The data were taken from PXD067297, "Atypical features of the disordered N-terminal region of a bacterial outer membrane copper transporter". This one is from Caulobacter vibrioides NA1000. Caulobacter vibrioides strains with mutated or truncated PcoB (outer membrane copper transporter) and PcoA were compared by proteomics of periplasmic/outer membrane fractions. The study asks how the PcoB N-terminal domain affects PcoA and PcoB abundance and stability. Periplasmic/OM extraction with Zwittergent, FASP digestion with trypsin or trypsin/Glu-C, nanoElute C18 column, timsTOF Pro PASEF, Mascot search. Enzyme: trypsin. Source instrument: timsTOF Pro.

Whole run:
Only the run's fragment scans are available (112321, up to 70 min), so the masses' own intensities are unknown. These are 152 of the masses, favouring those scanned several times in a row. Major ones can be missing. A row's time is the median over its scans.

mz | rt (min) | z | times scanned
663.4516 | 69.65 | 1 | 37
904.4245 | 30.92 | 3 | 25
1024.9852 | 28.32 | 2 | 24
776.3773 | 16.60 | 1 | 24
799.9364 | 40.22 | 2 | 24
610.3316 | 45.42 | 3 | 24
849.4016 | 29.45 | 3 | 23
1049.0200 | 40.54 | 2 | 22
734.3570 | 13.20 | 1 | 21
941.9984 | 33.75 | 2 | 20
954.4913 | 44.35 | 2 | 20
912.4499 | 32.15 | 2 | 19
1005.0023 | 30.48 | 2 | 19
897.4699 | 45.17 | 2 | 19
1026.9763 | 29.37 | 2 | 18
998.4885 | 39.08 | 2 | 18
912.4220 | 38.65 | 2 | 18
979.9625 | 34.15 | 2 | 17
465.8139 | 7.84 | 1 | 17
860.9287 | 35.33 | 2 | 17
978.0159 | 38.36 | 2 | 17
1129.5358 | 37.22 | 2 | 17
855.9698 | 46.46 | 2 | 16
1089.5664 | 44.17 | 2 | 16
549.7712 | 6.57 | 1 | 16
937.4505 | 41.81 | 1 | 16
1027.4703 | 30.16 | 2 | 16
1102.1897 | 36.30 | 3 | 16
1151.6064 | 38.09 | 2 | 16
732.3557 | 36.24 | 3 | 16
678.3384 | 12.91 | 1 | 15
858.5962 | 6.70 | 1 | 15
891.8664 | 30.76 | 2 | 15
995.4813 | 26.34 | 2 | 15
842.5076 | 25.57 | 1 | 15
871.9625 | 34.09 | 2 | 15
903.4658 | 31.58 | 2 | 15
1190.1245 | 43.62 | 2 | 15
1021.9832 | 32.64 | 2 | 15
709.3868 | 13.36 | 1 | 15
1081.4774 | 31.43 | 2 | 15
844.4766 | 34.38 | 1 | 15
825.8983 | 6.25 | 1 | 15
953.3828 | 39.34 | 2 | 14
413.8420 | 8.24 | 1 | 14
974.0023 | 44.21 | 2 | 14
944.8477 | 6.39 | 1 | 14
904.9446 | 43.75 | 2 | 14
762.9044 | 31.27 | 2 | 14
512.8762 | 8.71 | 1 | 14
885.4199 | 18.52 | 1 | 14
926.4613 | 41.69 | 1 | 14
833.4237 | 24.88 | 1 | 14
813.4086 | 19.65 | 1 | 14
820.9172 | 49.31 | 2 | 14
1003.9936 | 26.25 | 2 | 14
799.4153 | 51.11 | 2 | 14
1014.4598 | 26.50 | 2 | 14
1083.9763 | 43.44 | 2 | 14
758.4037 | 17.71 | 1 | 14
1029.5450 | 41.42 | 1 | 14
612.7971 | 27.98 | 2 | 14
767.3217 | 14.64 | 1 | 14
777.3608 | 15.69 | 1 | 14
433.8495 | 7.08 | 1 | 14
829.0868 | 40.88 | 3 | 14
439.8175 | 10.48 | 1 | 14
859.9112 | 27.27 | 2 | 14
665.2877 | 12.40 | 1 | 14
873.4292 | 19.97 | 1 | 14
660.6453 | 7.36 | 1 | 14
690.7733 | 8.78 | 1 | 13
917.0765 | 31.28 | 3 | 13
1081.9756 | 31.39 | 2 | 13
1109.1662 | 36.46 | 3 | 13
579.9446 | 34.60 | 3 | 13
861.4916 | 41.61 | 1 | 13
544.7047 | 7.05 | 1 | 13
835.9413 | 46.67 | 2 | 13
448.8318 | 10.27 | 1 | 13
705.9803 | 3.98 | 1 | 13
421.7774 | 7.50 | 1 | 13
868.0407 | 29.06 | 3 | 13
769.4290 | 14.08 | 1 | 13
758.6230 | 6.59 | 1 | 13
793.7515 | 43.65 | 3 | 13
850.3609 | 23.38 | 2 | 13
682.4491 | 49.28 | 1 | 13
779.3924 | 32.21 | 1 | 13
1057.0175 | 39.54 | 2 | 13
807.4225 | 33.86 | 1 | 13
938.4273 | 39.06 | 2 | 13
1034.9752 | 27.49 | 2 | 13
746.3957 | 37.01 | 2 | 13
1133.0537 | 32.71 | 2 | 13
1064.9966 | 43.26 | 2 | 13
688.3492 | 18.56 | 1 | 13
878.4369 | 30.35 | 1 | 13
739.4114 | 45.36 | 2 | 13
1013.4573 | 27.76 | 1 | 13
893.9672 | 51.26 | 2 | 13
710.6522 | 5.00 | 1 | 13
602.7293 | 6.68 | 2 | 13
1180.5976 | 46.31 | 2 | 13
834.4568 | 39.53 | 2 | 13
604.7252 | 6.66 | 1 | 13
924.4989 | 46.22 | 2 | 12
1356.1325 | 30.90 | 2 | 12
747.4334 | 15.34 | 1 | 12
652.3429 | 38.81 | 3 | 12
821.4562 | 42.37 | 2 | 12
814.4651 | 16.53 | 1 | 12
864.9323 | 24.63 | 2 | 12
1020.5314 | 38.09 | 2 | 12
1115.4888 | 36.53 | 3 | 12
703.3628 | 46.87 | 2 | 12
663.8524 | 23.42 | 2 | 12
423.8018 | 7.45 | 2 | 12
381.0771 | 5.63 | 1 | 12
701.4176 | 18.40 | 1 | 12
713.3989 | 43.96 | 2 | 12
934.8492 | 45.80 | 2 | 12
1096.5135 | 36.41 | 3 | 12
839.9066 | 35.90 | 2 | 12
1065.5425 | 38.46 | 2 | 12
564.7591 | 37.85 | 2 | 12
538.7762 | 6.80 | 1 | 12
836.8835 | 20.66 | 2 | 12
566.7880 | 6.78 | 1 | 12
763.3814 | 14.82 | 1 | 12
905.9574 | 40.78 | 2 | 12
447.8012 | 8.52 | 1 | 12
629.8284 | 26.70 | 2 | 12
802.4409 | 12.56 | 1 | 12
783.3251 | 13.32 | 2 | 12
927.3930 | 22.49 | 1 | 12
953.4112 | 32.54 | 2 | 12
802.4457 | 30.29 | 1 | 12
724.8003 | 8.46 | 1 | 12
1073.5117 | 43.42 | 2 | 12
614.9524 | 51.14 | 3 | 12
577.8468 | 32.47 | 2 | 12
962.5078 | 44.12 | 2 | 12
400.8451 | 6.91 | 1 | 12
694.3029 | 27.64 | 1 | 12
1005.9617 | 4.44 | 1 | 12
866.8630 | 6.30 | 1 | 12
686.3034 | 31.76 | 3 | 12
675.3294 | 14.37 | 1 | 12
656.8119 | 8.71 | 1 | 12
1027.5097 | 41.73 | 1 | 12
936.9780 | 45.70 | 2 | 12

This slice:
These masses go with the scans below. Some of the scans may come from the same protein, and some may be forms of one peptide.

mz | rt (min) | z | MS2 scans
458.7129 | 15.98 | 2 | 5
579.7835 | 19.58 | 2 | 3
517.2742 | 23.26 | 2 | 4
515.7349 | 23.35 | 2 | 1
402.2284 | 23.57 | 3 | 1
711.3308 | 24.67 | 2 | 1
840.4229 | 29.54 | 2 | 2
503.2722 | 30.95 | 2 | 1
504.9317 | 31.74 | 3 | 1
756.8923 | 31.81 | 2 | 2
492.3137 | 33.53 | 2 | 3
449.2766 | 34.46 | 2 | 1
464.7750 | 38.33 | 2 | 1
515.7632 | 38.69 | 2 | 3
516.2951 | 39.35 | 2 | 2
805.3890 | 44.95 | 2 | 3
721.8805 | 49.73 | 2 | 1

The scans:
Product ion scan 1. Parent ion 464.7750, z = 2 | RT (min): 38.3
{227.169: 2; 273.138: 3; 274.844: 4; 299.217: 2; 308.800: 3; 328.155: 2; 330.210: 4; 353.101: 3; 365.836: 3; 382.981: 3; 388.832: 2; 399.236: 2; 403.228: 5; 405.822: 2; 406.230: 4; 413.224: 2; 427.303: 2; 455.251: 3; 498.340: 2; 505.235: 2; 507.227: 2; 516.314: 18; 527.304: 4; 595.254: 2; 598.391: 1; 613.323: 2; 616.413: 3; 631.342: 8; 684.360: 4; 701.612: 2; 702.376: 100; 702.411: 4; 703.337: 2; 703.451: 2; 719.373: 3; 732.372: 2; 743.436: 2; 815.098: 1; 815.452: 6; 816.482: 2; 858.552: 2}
Plausible peptides:
1. LIADLLDR [0.99]
Marked peaks: y(3) = 403.228 | y(4) = 516.314 | y(5) = 631.342 | y(6) = 702.376 | y(7) = 815.452 | y(5)-H2O = 613.323 | y(6)-H2O = 684.360 | y(7)-H2O^2 = 399.236

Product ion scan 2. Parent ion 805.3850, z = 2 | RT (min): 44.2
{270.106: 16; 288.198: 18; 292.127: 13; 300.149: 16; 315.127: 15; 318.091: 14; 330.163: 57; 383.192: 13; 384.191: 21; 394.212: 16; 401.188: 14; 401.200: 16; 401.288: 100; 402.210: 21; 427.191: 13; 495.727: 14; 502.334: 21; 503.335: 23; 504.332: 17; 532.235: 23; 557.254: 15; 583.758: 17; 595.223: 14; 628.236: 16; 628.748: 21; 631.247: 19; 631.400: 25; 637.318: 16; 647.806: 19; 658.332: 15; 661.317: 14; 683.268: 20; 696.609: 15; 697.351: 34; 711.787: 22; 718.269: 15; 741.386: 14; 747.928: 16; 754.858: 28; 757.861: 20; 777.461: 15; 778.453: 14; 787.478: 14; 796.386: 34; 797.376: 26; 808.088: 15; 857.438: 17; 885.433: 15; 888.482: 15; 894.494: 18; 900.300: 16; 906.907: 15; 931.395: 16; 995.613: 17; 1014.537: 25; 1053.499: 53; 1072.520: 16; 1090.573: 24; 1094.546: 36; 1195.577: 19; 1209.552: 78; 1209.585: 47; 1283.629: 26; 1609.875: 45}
Plausible peptides:
1. TDLADDSDFQTLLR [0.99]
Marked peaks: y(2) = 288.198 | y(3) = 401.288 | y(4) = 502.334 | y(6) = 777.461 | y(9) = 1094.546 | y(10) = 1209.585 | y(12)^2 = 697.351 | y(13)^2 = 754.858 | b(3) = 330.163 | b(4) = 401.200 | b(6) = 631.247 | b(4)-H2O = 383.192 | prec-H2O^2 = 796.386 | internal DDS = 318.091

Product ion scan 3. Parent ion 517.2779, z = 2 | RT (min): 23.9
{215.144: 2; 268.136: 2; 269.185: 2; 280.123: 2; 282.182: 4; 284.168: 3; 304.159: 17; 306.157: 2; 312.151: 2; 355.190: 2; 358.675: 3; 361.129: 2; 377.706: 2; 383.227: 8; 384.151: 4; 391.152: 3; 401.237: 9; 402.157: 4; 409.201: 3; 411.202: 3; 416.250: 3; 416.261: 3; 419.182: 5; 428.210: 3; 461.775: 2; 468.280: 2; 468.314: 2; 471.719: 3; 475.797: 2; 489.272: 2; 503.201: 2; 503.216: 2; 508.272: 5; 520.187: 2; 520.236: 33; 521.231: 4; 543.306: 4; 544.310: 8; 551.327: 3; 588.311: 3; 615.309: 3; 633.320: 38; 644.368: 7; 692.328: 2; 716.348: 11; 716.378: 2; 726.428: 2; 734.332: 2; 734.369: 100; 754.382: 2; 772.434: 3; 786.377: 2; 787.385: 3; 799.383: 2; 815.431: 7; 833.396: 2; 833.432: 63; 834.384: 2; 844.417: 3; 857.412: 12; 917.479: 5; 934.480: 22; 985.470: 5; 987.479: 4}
Plausible peptides:
1. VTVTLTDER [0.99]
Marked peaks: y(2) = 304.159 | y(3) = 419.182 | y(4) = 520.236 | y(5) = 633.320 | y(6) = 734.369 | y(7) = 833.432 | y(8) = 934.480 | b(4) = 401.237 | y(3)-NH3 = 402.157 | y(4)-NH3 = 503.216 | y(5)-H2O = 615.309 | y(6)-H2O = 716.348 | y(7)-H2O = 815.431 | b(3)-H2O = 282.182 | b(4)-H2O = 383.227 | prec-H2O^2 = 508.272

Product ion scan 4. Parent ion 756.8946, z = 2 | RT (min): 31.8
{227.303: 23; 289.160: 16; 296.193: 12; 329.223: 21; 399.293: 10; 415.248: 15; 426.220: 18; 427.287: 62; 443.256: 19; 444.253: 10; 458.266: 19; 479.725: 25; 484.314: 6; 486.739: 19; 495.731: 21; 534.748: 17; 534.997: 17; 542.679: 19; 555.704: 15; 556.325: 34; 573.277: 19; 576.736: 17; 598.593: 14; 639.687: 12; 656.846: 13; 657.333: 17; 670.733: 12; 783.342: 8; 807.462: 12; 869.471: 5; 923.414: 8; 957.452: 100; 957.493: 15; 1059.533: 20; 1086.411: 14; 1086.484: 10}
Plausible peptides:
1. VTLLEPDTAFHNR [0.99]
Marked peaks: y(2) = 289.160 | y(3) = 426.220 | y(8) = 957.452 | y(9) = 1086.484 | y(11)^2 = 656.846 | b(4) = 427.287 | b(5) = 556.325 | b(8) = 869.471 | y(9)-H2O^2 = 534.748 | b(3)-H2O = 296.193 | a(4) = 399.293

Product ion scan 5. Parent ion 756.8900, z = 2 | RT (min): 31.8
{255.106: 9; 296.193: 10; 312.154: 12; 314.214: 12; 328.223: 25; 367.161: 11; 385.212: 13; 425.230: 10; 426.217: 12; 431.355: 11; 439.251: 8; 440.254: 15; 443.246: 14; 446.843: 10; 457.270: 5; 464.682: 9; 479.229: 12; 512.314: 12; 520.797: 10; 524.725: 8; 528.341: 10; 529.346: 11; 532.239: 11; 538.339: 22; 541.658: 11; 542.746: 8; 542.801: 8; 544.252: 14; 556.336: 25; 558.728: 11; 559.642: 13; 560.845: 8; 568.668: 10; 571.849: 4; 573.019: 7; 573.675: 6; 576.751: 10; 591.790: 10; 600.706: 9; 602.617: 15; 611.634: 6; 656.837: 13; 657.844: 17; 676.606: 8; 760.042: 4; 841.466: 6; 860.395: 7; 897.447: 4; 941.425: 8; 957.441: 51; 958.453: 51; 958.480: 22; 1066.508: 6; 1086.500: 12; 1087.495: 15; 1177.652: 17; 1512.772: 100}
The same precursor as scan 4 and at about the same time. Recurring here: that scan's b(5), y(3), y(8), y(9) and y(11)^2.
Plausible peptides:
1. VTLLEPDTAFHNR [0.99]
Marked peaks: y(3) = 426.217 | y(7) = 860.395 | y(8) = 957.441 | y(8)^2 = 479.229 | y(9) = 1086.500 | y(11)^2 = 656.837 | b(3) = 314.214 | b(5) = 556.336 | y(10)-NH3^2 = 591.790 | b(3)-H2O = 296.193 | a(5) = 528.341 | prec = 1512.772 | internal TLL = 328.223 | internal PDTAF = 532.239 | y(9) 13C = 1087.495

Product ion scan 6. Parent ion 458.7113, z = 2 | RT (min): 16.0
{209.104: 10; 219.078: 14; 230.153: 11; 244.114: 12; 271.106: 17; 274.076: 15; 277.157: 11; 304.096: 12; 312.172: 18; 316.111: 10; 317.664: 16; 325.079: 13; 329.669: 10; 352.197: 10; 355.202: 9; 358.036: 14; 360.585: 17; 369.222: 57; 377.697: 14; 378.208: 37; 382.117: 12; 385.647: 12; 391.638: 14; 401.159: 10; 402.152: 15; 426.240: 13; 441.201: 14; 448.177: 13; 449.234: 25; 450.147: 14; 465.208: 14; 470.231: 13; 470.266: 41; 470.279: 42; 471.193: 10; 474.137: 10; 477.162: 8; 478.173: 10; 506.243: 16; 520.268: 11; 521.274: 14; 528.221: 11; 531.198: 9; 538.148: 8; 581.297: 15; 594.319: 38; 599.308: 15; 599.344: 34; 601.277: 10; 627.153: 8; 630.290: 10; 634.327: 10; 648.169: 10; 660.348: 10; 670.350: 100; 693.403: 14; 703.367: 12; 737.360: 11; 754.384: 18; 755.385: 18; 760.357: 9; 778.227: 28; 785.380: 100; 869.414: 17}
Plausible peptides:
1. MDAETPPR [0.99]
Marked peaks: y(3) = 369.222 | y(4) = 470.266 | y(5) = 599.308 | y(6) = 670.350 | y(7) = 785.380 | y(3)-NH3 = 352.197 | y(5)-H2O = 581.297 | a(2) = 219.078 | internal DAE = 316.111

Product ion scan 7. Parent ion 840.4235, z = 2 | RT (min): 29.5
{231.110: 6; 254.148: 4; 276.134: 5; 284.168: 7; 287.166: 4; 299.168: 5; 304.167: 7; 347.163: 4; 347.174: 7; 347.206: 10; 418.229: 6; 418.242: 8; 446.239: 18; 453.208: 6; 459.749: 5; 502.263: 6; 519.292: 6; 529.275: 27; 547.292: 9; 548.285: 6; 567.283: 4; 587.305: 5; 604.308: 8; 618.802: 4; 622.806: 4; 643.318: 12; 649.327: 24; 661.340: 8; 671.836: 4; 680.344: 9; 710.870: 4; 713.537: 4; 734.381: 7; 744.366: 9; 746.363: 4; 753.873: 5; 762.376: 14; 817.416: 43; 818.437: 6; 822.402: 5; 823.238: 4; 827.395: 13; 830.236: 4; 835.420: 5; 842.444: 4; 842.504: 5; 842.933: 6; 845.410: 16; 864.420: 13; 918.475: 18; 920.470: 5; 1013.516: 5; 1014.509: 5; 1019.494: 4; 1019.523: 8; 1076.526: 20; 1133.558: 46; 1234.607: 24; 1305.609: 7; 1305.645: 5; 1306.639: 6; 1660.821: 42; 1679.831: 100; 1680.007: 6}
Plausible peptides:
1. VGFAATGGTTPAPVYDR [0.99]
Marked peaks: y(3) = 453.208 | y(5) = 649.327 | y(7) = 817.416 | y(8) = 918.475 | y(9) = 1019.523 | y(10) = 1076.526 | y(11) = 1133.558 | y(11)^2 = 567.283 | y(12) = 1234.607 | y(13) = 1305.645 | b(3) = 304.167 | b(5) = 446.239 | b(6) = 547.292 | b(7) = 604.308 | b(8) = 661.340 | b(9) = 762.376 | y(14)-NH3^2 = 680.344 | y(15)-NH3^2 = 753.873 | b(6)-H2O = 529.275 | b(8)-H2O = 643.318 | b(9)-H2O = 744.366 | b(10)-H2O = 845.410 | b(12)-H2O = 1013.516 | a(5) = 418.242 | a(6) = 519.292 | a(9) = 734.381 | prec = 1679.831 | internal GFA = 276.134 | internal GFAA = 347.174 | y(13) 13C = 1306.639

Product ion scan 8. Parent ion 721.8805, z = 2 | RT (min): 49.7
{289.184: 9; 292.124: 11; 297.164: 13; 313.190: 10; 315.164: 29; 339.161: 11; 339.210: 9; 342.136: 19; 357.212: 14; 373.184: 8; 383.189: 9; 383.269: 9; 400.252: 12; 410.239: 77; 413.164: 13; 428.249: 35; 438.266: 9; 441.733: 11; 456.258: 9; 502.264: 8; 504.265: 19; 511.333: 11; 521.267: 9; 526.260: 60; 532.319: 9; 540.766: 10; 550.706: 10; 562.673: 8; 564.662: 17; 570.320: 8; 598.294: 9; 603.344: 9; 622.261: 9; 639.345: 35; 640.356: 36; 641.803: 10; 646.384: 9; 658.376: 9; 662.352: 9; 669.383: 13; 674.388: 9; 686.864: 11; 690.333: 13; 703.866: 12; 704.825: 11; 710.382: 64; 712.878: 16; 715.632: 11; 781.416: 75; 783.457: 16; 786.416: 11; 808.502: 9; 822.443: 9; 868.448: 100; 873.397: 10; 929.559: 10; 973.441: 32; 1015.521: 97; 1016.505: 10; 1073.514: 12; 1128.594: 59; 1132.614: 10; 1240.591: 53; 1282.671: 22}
Plausible peptides:
1. AAATLFSAAILAHGE [0.99]
Marked peaks: y(3) = 342.136 | y(5) = 526.260 | y(6) = 639.345 | y(7) = 710.382 | y(8) = 781.416 | y(9) = 868.448 | y(10) = 1015.521 | y(11) = 1128.594 | b(4) = 315.164 | b(5) = 428.249 | b(7) = 662.352 | y(13)-H2O = 1282.671 | b(5)-H2O = 410.239 | b(9)-H2O = 786.416 | a(5) = 400.252 | prec-H2O^2 = 712.878 | internal AATL = 357.212

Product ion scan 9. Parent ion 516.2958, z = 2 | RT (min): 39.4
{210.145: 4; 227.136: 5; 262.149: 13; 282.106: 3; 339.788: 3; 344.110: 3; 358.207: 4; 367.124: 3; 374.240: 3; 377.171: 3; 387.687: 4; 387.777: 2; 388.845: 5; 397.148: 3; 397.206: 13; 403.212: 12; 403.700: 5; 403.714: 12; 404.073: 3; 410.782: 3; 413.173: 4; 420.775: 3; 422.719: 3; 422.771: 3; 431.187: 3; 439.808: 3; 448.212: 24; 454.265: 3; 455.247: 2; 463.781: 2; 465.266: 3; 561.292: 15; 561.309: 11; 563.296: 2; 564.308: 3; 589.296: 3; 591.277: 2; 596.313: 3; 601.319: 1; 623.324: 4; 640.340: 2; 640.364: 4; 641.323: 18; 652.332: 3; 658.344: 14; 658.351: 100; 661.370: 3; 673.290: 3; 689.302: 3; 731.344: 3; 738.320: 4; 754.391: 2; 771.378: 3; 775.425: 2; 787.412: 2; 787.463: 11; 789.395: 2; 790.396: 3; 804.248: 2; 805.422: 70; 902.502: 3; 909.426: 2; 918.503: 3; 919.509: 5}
Plausible peptides:
1. IIFPIADSR [0.99]
Marked peaks: y(2) = 262.149 | y(3) = 377.171 | y(4) = 448.212 | y(5) = 561.292 | y(6) = 658.351 | y(7) = 805.422 | y(7)^2 = 403.212 | y(8) = 918.503 | b(3) = 374.240 | y(4)-NH3 = 431.187 | y(6)-H2O = 640.340 | y(6)-NH3 = 641.323 | y(7)-H2O = 787.412 | internal IFP = 358.207 | internal PIAD = 397.206 | y(7)^2 13C = 403.714

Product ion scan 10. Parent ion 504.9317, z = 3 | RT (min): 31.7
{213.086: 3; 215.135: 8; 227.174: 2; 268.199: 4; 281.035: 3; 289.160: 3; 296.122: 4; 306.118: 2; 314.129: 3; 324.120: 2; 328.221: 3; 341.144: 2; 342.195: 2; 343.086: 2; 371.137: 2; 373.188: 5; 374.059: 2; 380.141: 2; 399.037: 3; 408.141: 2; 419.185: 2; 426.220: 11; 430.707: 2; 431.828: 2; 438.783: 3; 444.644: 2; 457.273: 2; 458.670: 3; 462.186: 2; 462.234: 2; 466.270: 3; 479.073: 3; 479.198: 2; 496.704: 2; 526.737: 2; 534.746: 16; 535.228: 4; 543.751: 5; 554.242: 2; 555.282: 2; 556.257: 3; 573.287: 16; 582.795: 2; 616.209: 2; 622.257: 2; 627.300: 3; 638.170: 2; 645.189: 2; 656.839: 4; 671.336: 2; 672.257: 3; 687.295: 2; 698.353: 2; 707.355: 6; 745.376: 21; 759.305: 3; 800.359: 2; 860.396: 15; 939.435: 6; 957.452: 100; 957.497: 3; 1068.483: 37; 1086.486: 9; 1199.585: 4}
Same neutral mass as scan 4, at another charge and at about the same time. The peaks in common include scan 4's y(2), y(3), y(8), y(9) and y(11)^2.
Plausible peptides:
1. VTLLEPDTAFHNR [0.99]
Marked peaks: y(2) = 289.160 | y(3) = 426.220 | y(4) = 573.287 | y(6) = 745.376 | y(6)^2 = 373.188 | y(7) = 860.396 | y(7)^2 = 430.707 | y(8) = 957.452 | y(9) = 1086.486 | y(9)^2 = 543.751 | y(10) = 1199.585 | y(11)^2 = 656.839 | y(12)^2 = 707.355 | y(4)-NH3 = 556.257 | y(5)-NH3 = 627.300 | y(8)-H2O = 939.435 | y(9)-H2O = 1068.483 | y(9)-H2O^2 = 534.746 | y(9)-NH3^2 = 535.228 | y(12)-H2O^2 = 698.353 | internal PD = 213.086 | internal LL = 227.174 | internal TLL = 328.221

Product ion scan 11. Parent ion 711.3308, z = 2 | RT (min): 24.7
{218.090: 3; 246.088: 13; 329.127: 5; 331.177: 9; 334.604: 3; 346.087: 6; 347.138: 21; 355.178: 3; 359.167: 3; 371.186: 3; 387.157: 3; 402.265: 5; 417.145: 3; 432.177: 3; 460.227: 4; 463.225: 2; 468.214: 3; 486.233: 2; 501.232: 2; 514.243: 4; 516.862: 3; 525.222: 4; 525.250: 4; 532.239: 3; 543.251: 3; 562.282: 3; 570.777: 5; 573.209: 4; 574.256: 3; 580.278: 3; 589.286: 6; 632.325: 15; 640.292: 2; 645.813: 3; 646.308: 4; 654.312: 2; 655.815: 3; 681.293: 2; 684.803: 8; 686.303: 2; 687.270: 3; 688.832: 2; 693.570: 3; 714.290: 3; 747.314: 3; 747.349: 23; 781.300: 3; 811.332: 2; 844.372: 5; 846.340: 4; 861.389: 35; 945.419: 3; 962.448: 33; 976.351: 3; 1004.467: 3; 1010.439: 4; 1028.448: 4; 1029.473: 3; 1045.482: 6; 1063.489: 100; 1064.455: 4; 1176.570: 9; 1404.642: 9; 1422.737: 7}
Plausible peptides:
1. GGMITTNDDDLAAK [0.99]
Marked peaks: y(4) = 402.265 | y(6) = 632.325 | y(7) = 747.349 | y(8) = 861.389 | y(9) = 962.448 | y(10) = 1063.489 | y(10)^2 = 532.239 | y(11) = 1176.570 | y(12)^2 = 654.312 | b(3) = 246.088 | b(5) = 460.227 | y(8)-NH3 = 844.372 | y(9)-NH3 = 945.419 | y(10)-H2O = 1045.482 | y(11)-NH3^2 = 580.278 | b(6)-H2O = 543.251 | internal DDD = 346.087

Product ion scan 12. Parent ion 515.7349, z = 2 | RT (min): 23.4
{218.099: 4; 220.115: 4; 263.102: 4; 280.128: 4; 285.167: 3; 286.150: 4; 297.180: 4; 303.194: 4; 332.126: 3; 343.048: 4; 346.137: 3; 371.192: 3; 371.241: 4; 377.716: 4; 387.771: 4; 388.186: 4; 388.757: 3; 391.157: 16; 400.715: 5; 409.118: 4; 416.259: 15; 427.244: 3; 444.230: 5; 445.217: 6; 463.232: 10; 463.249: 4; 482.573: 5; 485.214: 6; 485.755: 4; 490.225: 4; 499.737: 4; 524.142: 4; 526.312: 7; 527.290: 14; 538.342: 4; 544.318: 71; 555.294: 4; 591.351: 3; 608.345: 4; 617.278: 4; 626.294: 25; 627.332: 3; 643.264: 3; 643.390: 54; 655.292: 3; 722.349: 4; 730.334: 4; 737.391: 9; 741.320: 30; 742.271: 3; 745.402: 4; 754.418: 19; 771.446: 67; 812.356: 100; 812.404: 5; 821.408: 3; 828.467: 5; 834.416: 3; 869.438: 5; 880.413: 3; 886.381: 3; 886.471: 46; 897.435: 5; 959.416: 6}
Plausible peptides:
1. AFADYC[+57.0215]GVK [0.99]
Marked peaks: y(4) = 463.232 | y(5) = 626.294 | y(6) = 741.320 | y(7) = 812.356 | y(8) = 959.416

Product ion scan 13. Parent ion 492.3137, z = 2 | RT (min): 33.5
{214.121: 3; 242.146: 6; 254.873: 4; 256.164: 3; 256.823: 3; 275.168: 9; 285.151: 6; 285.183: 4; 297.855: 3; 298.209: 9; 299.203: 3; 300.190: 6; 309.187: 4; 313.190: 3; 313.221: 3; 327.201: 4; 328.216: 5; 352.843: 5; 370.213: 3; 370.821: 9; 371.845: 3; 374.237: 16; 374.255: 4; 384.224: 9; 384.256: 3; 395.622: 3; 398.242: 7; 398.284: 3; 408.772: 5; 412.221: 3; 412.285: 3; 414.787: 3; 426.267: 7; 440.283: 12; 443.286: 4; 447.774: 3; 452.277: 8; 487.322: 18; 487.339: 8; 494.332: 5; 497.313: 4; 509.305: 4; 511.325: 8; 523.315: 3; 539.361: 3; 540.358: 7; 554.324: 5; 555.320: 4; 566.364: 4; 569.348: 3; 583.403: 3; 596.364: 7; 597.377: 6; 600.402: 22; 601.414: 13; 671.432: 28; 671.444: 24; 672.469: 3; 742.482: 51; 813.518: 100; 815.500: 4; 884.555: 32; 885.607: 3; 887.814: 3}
Plausible peptides:
1. VAAAALLVGAK [0.99]
Marked peaks: y(3) = 275.168 | y(4) = 374.237 | y(5) = 487.322 | y(6) = 600.402 | y(7) = 671.444 | y(8) = 742.482 | y(9) = 813.518 | y(10) = 884.555 | b(3) = 242.146 | b(4) = 313.190 | b(5) = 384.224 | b(6) = 497.313 | internal AAL = 256.164 | internal AAAL = 327.201

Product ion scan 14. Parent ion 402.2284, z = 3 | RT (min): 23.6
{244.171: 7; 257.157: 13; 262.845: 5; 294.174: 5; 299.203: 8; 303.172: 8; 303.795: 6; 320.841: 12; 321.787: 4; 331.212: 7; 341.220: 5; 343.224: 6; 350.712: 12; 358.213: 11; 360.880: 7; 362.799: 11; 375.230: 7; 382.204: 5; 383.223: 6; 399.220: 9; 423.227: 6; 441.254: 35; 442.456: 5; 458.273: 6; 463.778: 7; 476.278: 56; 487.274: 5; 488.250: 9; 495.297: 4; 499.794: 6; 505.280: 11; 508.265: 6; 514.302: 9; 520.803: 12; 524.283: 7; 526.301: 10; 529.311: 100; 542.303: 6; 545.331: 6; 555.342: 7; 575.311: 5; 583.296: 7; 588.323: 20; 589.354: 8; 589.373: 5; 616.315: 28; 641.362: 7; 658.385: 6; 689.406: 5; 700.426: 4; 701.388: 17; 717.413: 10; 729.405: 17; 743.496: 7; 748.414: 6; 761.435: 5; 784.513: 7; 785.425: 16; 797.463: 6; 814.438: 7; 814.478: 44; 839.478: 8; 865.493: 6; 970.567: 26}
Plausible peptides:
1. FSRPQLTTVR [0.99]
Marked peaks: y(3) = 375.230 | y(4) = 476.278 | y(5) = 589.373 | y(6) = 717.413 | y(7) = 814.478 | y(8) = 970.567 | y(9)^2 = 529.311 | b(4) = 488.250 | b(5) = 616.315 | b(6) = 729.405 | y(2)-NH3 = 257.157 | y(3)-NH3 = 358.213 | y(4)-H2O = 458.273 | y(7)-NH3 = 797.463 | y(7)-NH3^2 = 399.220 | y(9)-NH3^2 = 520.803 | a(5) = 588.323 | internal RPQL = 495.297

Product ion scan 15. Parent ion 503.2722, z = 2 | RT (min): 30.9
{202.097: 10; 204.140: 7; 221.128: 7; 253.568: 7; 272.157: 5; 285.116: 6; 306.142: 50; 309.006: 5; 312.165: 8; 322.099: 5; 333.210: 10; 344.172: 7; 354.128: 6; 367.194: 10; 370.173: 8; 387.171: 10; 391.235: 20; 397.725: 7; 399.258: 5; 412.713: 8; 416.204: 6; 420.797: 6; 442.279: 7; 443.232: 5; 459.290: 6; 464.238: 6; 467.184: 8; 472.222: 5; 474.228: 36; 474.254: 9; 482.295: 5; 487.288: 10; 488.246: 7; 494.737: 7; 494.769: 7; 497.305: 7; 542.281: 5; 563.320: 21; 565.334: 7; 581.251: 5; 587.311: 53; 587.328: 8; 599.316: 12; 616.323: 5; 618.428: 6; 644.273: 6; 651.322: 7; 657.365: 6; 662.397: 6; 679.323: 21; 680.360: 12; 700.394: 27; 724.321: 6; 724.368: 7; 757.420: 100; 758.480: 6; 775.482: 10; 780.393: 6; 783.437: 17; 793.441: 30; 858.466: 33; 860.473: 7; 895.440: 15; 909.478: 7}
Plausible peptides:
1. FTGLLSPDR [0.99]
Marked peaks: y(4) = 474.228 | y(5) = 587.311 | y(6) = 700.394 | y(7) = 757.420 | y(8) = 858.466 | b(3) = 306.142 | y(3)-NH3 = 370.173 | a(2) = 221.128 | internal TGL = 272.157

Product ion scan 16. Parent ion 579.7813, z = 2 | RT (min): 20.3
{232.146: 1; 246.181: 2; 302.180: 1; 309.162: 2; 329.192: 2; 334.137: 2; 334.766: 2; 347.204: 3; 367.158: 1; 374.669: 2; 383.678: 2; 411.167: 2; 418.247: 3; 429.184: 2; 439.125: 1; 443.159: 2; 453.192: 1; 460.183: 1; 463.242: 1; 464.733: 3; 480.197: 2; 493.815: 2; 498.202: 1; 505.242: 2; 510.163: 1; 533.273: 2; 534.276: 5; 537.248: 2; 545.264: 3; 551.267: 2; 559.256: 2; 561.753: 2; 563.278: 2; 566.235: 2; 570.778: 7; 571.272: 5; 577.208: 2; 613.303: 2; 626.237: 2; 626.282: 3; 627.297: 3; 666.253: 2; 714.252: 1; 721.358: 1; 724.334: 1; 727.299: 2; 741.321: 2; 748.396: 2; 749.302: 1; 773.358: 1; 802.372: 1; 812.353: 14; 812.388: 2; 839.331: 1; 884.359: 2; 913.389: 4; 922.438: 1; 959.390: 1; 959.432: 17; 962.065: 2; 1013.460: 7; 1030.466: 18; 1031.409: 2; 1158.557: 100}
Compared with scan 12, the neutral mass is about 128.09 Da heavier. The peaks in common include that scan's y(4), y(6), y(7) and y(8).
Plausible peptides:
1. KAFADYC[+57.0215]GVK [0.99]
Marked peaks: y(2) = 246.181 | y(4) = 463.242 | y(6) = 741.321 | y(7) = 812.353 | y(8) = 959.432 | y(9) = 1030.466 | b(3) = 347.204 | b(4) = 418.247 | b(5) = 533.273 | b(8) = 913.389 | b(3)-H2O = 329.192 | b(7)-NH3 = 839.331 | prec-H2O^2 = 570.778 | prec-NH3^2 = 571.272 | prec = 1158.557 | internal FAD = 334.137 | internal ADYC[+57.0215] = 510.163

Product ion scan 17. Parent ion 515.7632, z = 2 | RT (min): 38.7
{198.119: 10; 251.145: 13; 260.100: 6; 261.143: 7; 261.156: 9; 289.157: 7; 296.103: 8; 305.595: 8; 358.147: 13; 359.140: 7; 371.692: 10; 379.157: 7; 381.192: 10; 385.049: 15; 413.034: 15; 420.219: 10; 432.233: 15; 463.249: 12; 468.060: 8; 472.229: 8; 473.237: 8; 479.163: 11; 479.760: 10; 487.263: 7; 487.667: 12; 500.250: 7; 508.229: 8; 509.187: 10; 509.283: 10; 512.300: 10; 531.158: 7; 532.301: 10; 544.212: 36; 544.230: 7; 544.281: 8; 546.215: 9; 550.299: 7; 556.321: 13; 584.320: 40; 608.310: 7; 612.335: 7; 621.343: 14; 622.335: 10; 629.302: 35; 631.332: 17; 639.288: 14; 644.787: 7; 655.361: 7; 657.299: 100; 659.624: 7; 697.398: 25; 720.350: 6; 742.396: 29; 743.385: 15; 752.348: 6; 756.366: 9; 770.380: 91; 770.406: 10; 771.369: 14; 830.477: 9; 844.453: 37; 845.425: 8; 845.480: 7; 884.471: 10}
Plausible peptides:
1. DAGYHLLIE [0.95]
Marked peaks: y(2) = 261.143 | y(7) = 844.453 | b(5) = 544.212 | b(6) = 657.299 | b(7) = 770.380 | b(6)-H2O = 639.288 | a(6) = 629.302 | internal GYH = 358.147

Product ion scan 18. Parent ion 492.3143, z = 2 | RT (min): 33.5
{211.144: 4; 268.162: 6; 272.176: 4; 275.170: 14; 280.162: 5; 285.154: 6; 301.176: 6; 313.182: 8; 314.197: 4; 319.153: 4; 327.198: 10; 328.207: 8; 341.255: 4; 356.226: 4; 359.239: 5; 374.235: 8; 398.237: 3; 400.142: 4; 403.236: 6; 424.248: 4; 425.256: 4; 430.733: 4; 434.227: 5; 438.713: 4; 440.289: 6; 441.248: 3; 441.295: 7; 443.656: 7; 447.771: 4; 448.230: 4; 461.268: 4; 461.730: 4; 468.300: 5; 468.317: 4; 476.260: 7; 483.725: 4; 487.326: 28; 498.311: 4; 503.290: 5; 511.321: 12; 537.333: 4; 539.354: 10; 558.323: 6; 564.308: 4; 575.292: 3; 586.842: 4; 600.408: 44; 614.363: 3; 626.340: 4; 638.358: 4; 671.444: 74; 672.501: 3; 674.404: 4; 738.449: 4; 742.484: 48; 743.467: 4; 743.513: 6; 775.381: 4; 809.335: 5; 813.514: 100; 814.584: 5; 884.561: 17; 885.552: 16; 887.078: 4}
Same precursor as scan 13 and at about the same time. Shared peaks include scan 13's y(3), y(4), y(5), y(6), y(7), y(8), y(9) and y(10).
Plausible peptides:
1. VAAAALLVGAK [0.99]
Marked peaks: y(3) = 275.170 | y(4) = 374.235 | y(5) = 487.326 | y(6) = 600.408 | y(7) = 671.444 | y(8) = 742.484 | y(9) = 813.514 | y(10) = 884.561 | b(4) = 313.182 | y(4)-H2O = 356.226 | internal AAAA = 285.154

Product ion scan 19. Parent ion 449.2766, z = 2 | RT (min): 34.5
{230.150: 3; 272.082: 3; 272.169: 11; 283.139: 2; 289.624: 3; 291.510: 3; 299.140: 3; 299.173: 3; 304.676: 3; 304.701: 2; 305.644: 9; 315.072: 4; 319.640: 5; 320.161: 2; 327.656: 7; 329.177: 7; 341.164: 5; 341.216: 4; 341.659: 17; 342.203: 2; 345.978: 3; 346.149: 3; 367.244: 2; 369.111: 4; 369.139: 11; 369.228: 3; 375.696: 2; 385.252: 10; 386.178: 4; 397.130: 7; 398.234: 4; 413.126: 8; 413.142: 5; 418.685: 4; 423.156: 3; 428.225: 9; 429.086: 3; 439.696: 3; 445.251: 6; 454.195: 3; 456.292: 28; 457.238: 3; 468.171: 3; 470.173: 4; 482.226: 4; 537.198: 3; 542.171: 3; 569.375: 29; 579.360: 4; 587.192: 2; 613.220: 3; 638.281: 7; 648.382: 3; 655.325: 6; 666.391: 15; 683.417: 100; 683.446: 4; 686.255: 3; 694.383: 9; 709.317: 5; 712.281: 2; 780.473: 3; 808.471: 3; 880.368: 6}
Plausible peptides:
1. TLNLAIPR [0.99]
Marked peaks: y(2) = 272.169 | y(3) = 385.252 | y(4) = 456.292 | y(5) = 569.375 | y(6) = 683.417 | b(3) = 329.177 | y(3)-H2O = 367.244 | y(6)-NH3 = 666.391 | internal LNL = 341.216

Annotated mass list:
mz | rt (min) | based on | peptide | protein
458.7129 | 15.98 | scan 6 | MDAETPPR | FeaR-family transcriptional regulator (A0A0H3C670)
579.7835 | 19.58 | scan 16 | KAFADYC[+57.0215]GVK | per
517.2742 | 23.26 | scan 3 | VTVTLTDER | pgl
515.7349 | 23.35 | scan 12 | AFADYC[+57.0215]GVK | per
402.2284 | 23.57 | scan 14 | FSRPQLTTVR | SalR-family ligand-binding transcriptional regulator (A0A0H3CAD0)
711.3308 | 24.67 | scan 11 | GGMITTNDDDLAAK | per
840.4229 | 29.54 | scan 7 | VGFAATGGTTPAPVYDR | pgl
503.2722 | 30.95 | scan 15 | FTGLLSPDR | NagC-family transcriptional regulator (A0A0H3C8D7)
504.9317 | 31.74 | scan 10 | VTLLEPDTAFHNR | FeaR-family transcriptional regulator (A0A0H3C670)
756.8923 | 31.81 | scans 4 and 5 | VTLLEPDTAFHNR | FeaR-family transcriptional regulator (A0A0H3C670)
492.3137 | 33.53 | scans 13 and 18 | VAAAALLVGAK | Surface protein (A0A0H3C2U8)
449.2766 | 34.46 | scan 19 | TLNLAIPR | FeaR-family transcriptional regulator (A0A0H3C670)
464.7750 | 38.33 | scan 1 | LIADLLDR | NagC-family transcriptional regulator (A0A0H3C8D7)
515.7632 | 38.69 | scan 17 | DAGYHLLIE | SalR-family ligand-binding transcriptional regulator (A0A0H3CAD0)
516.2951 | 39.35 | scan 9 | IIFPIADSR | dnaG
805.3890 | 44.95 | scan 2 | TDLADDSDFQTLLR | dnaG
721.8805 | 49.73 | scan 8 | AAATLFSAAILAHGE | FeaR-family transcriptional regulator (A0A0H3C670)

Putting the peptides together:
- Scans 1 and 15: 2 peptides of NagC-family transcriptional regulator (CCNA_01870, A0A0H3C8D7). These scans cover residues 58-65 and 252-260 of its 384 residues.
- Scans 2 and 9: 2 peptides of DNA primase (dnaG, A0A0H3CCD7). These scans cover residues 201-209 and 602-615 of its 643 residues.
- Scans 3 and 7: 2 peptides of 6-phosphogluconolactonase (pgl, Q9A6N1). These scans cover residues 39-55 and 66-74 of its 232 residues.
- Scans 4, 5, 6, 8, 10 and 19: 4 peptides of FeaR-family transcriptional regulator (CCNA_00750, A0A0H3C670). These scans cover residues 1-8, 35-47, 128-135 and 187-201 of its 342 residues.
- Scans 11, 12 and 16: 3 peptides of GDP-perosamine synthase (per, Q9A9H3). These scans cover residues 43-52 and 193-206 of its 371 residues.
- Scans 14 and 17: 2 peptides of SalR-family ligand-binding transcriptional regulator (CCNA_02401, A0A0H3CAD0). These scans cover residues 99-107 and 294-303 of its 350 residues.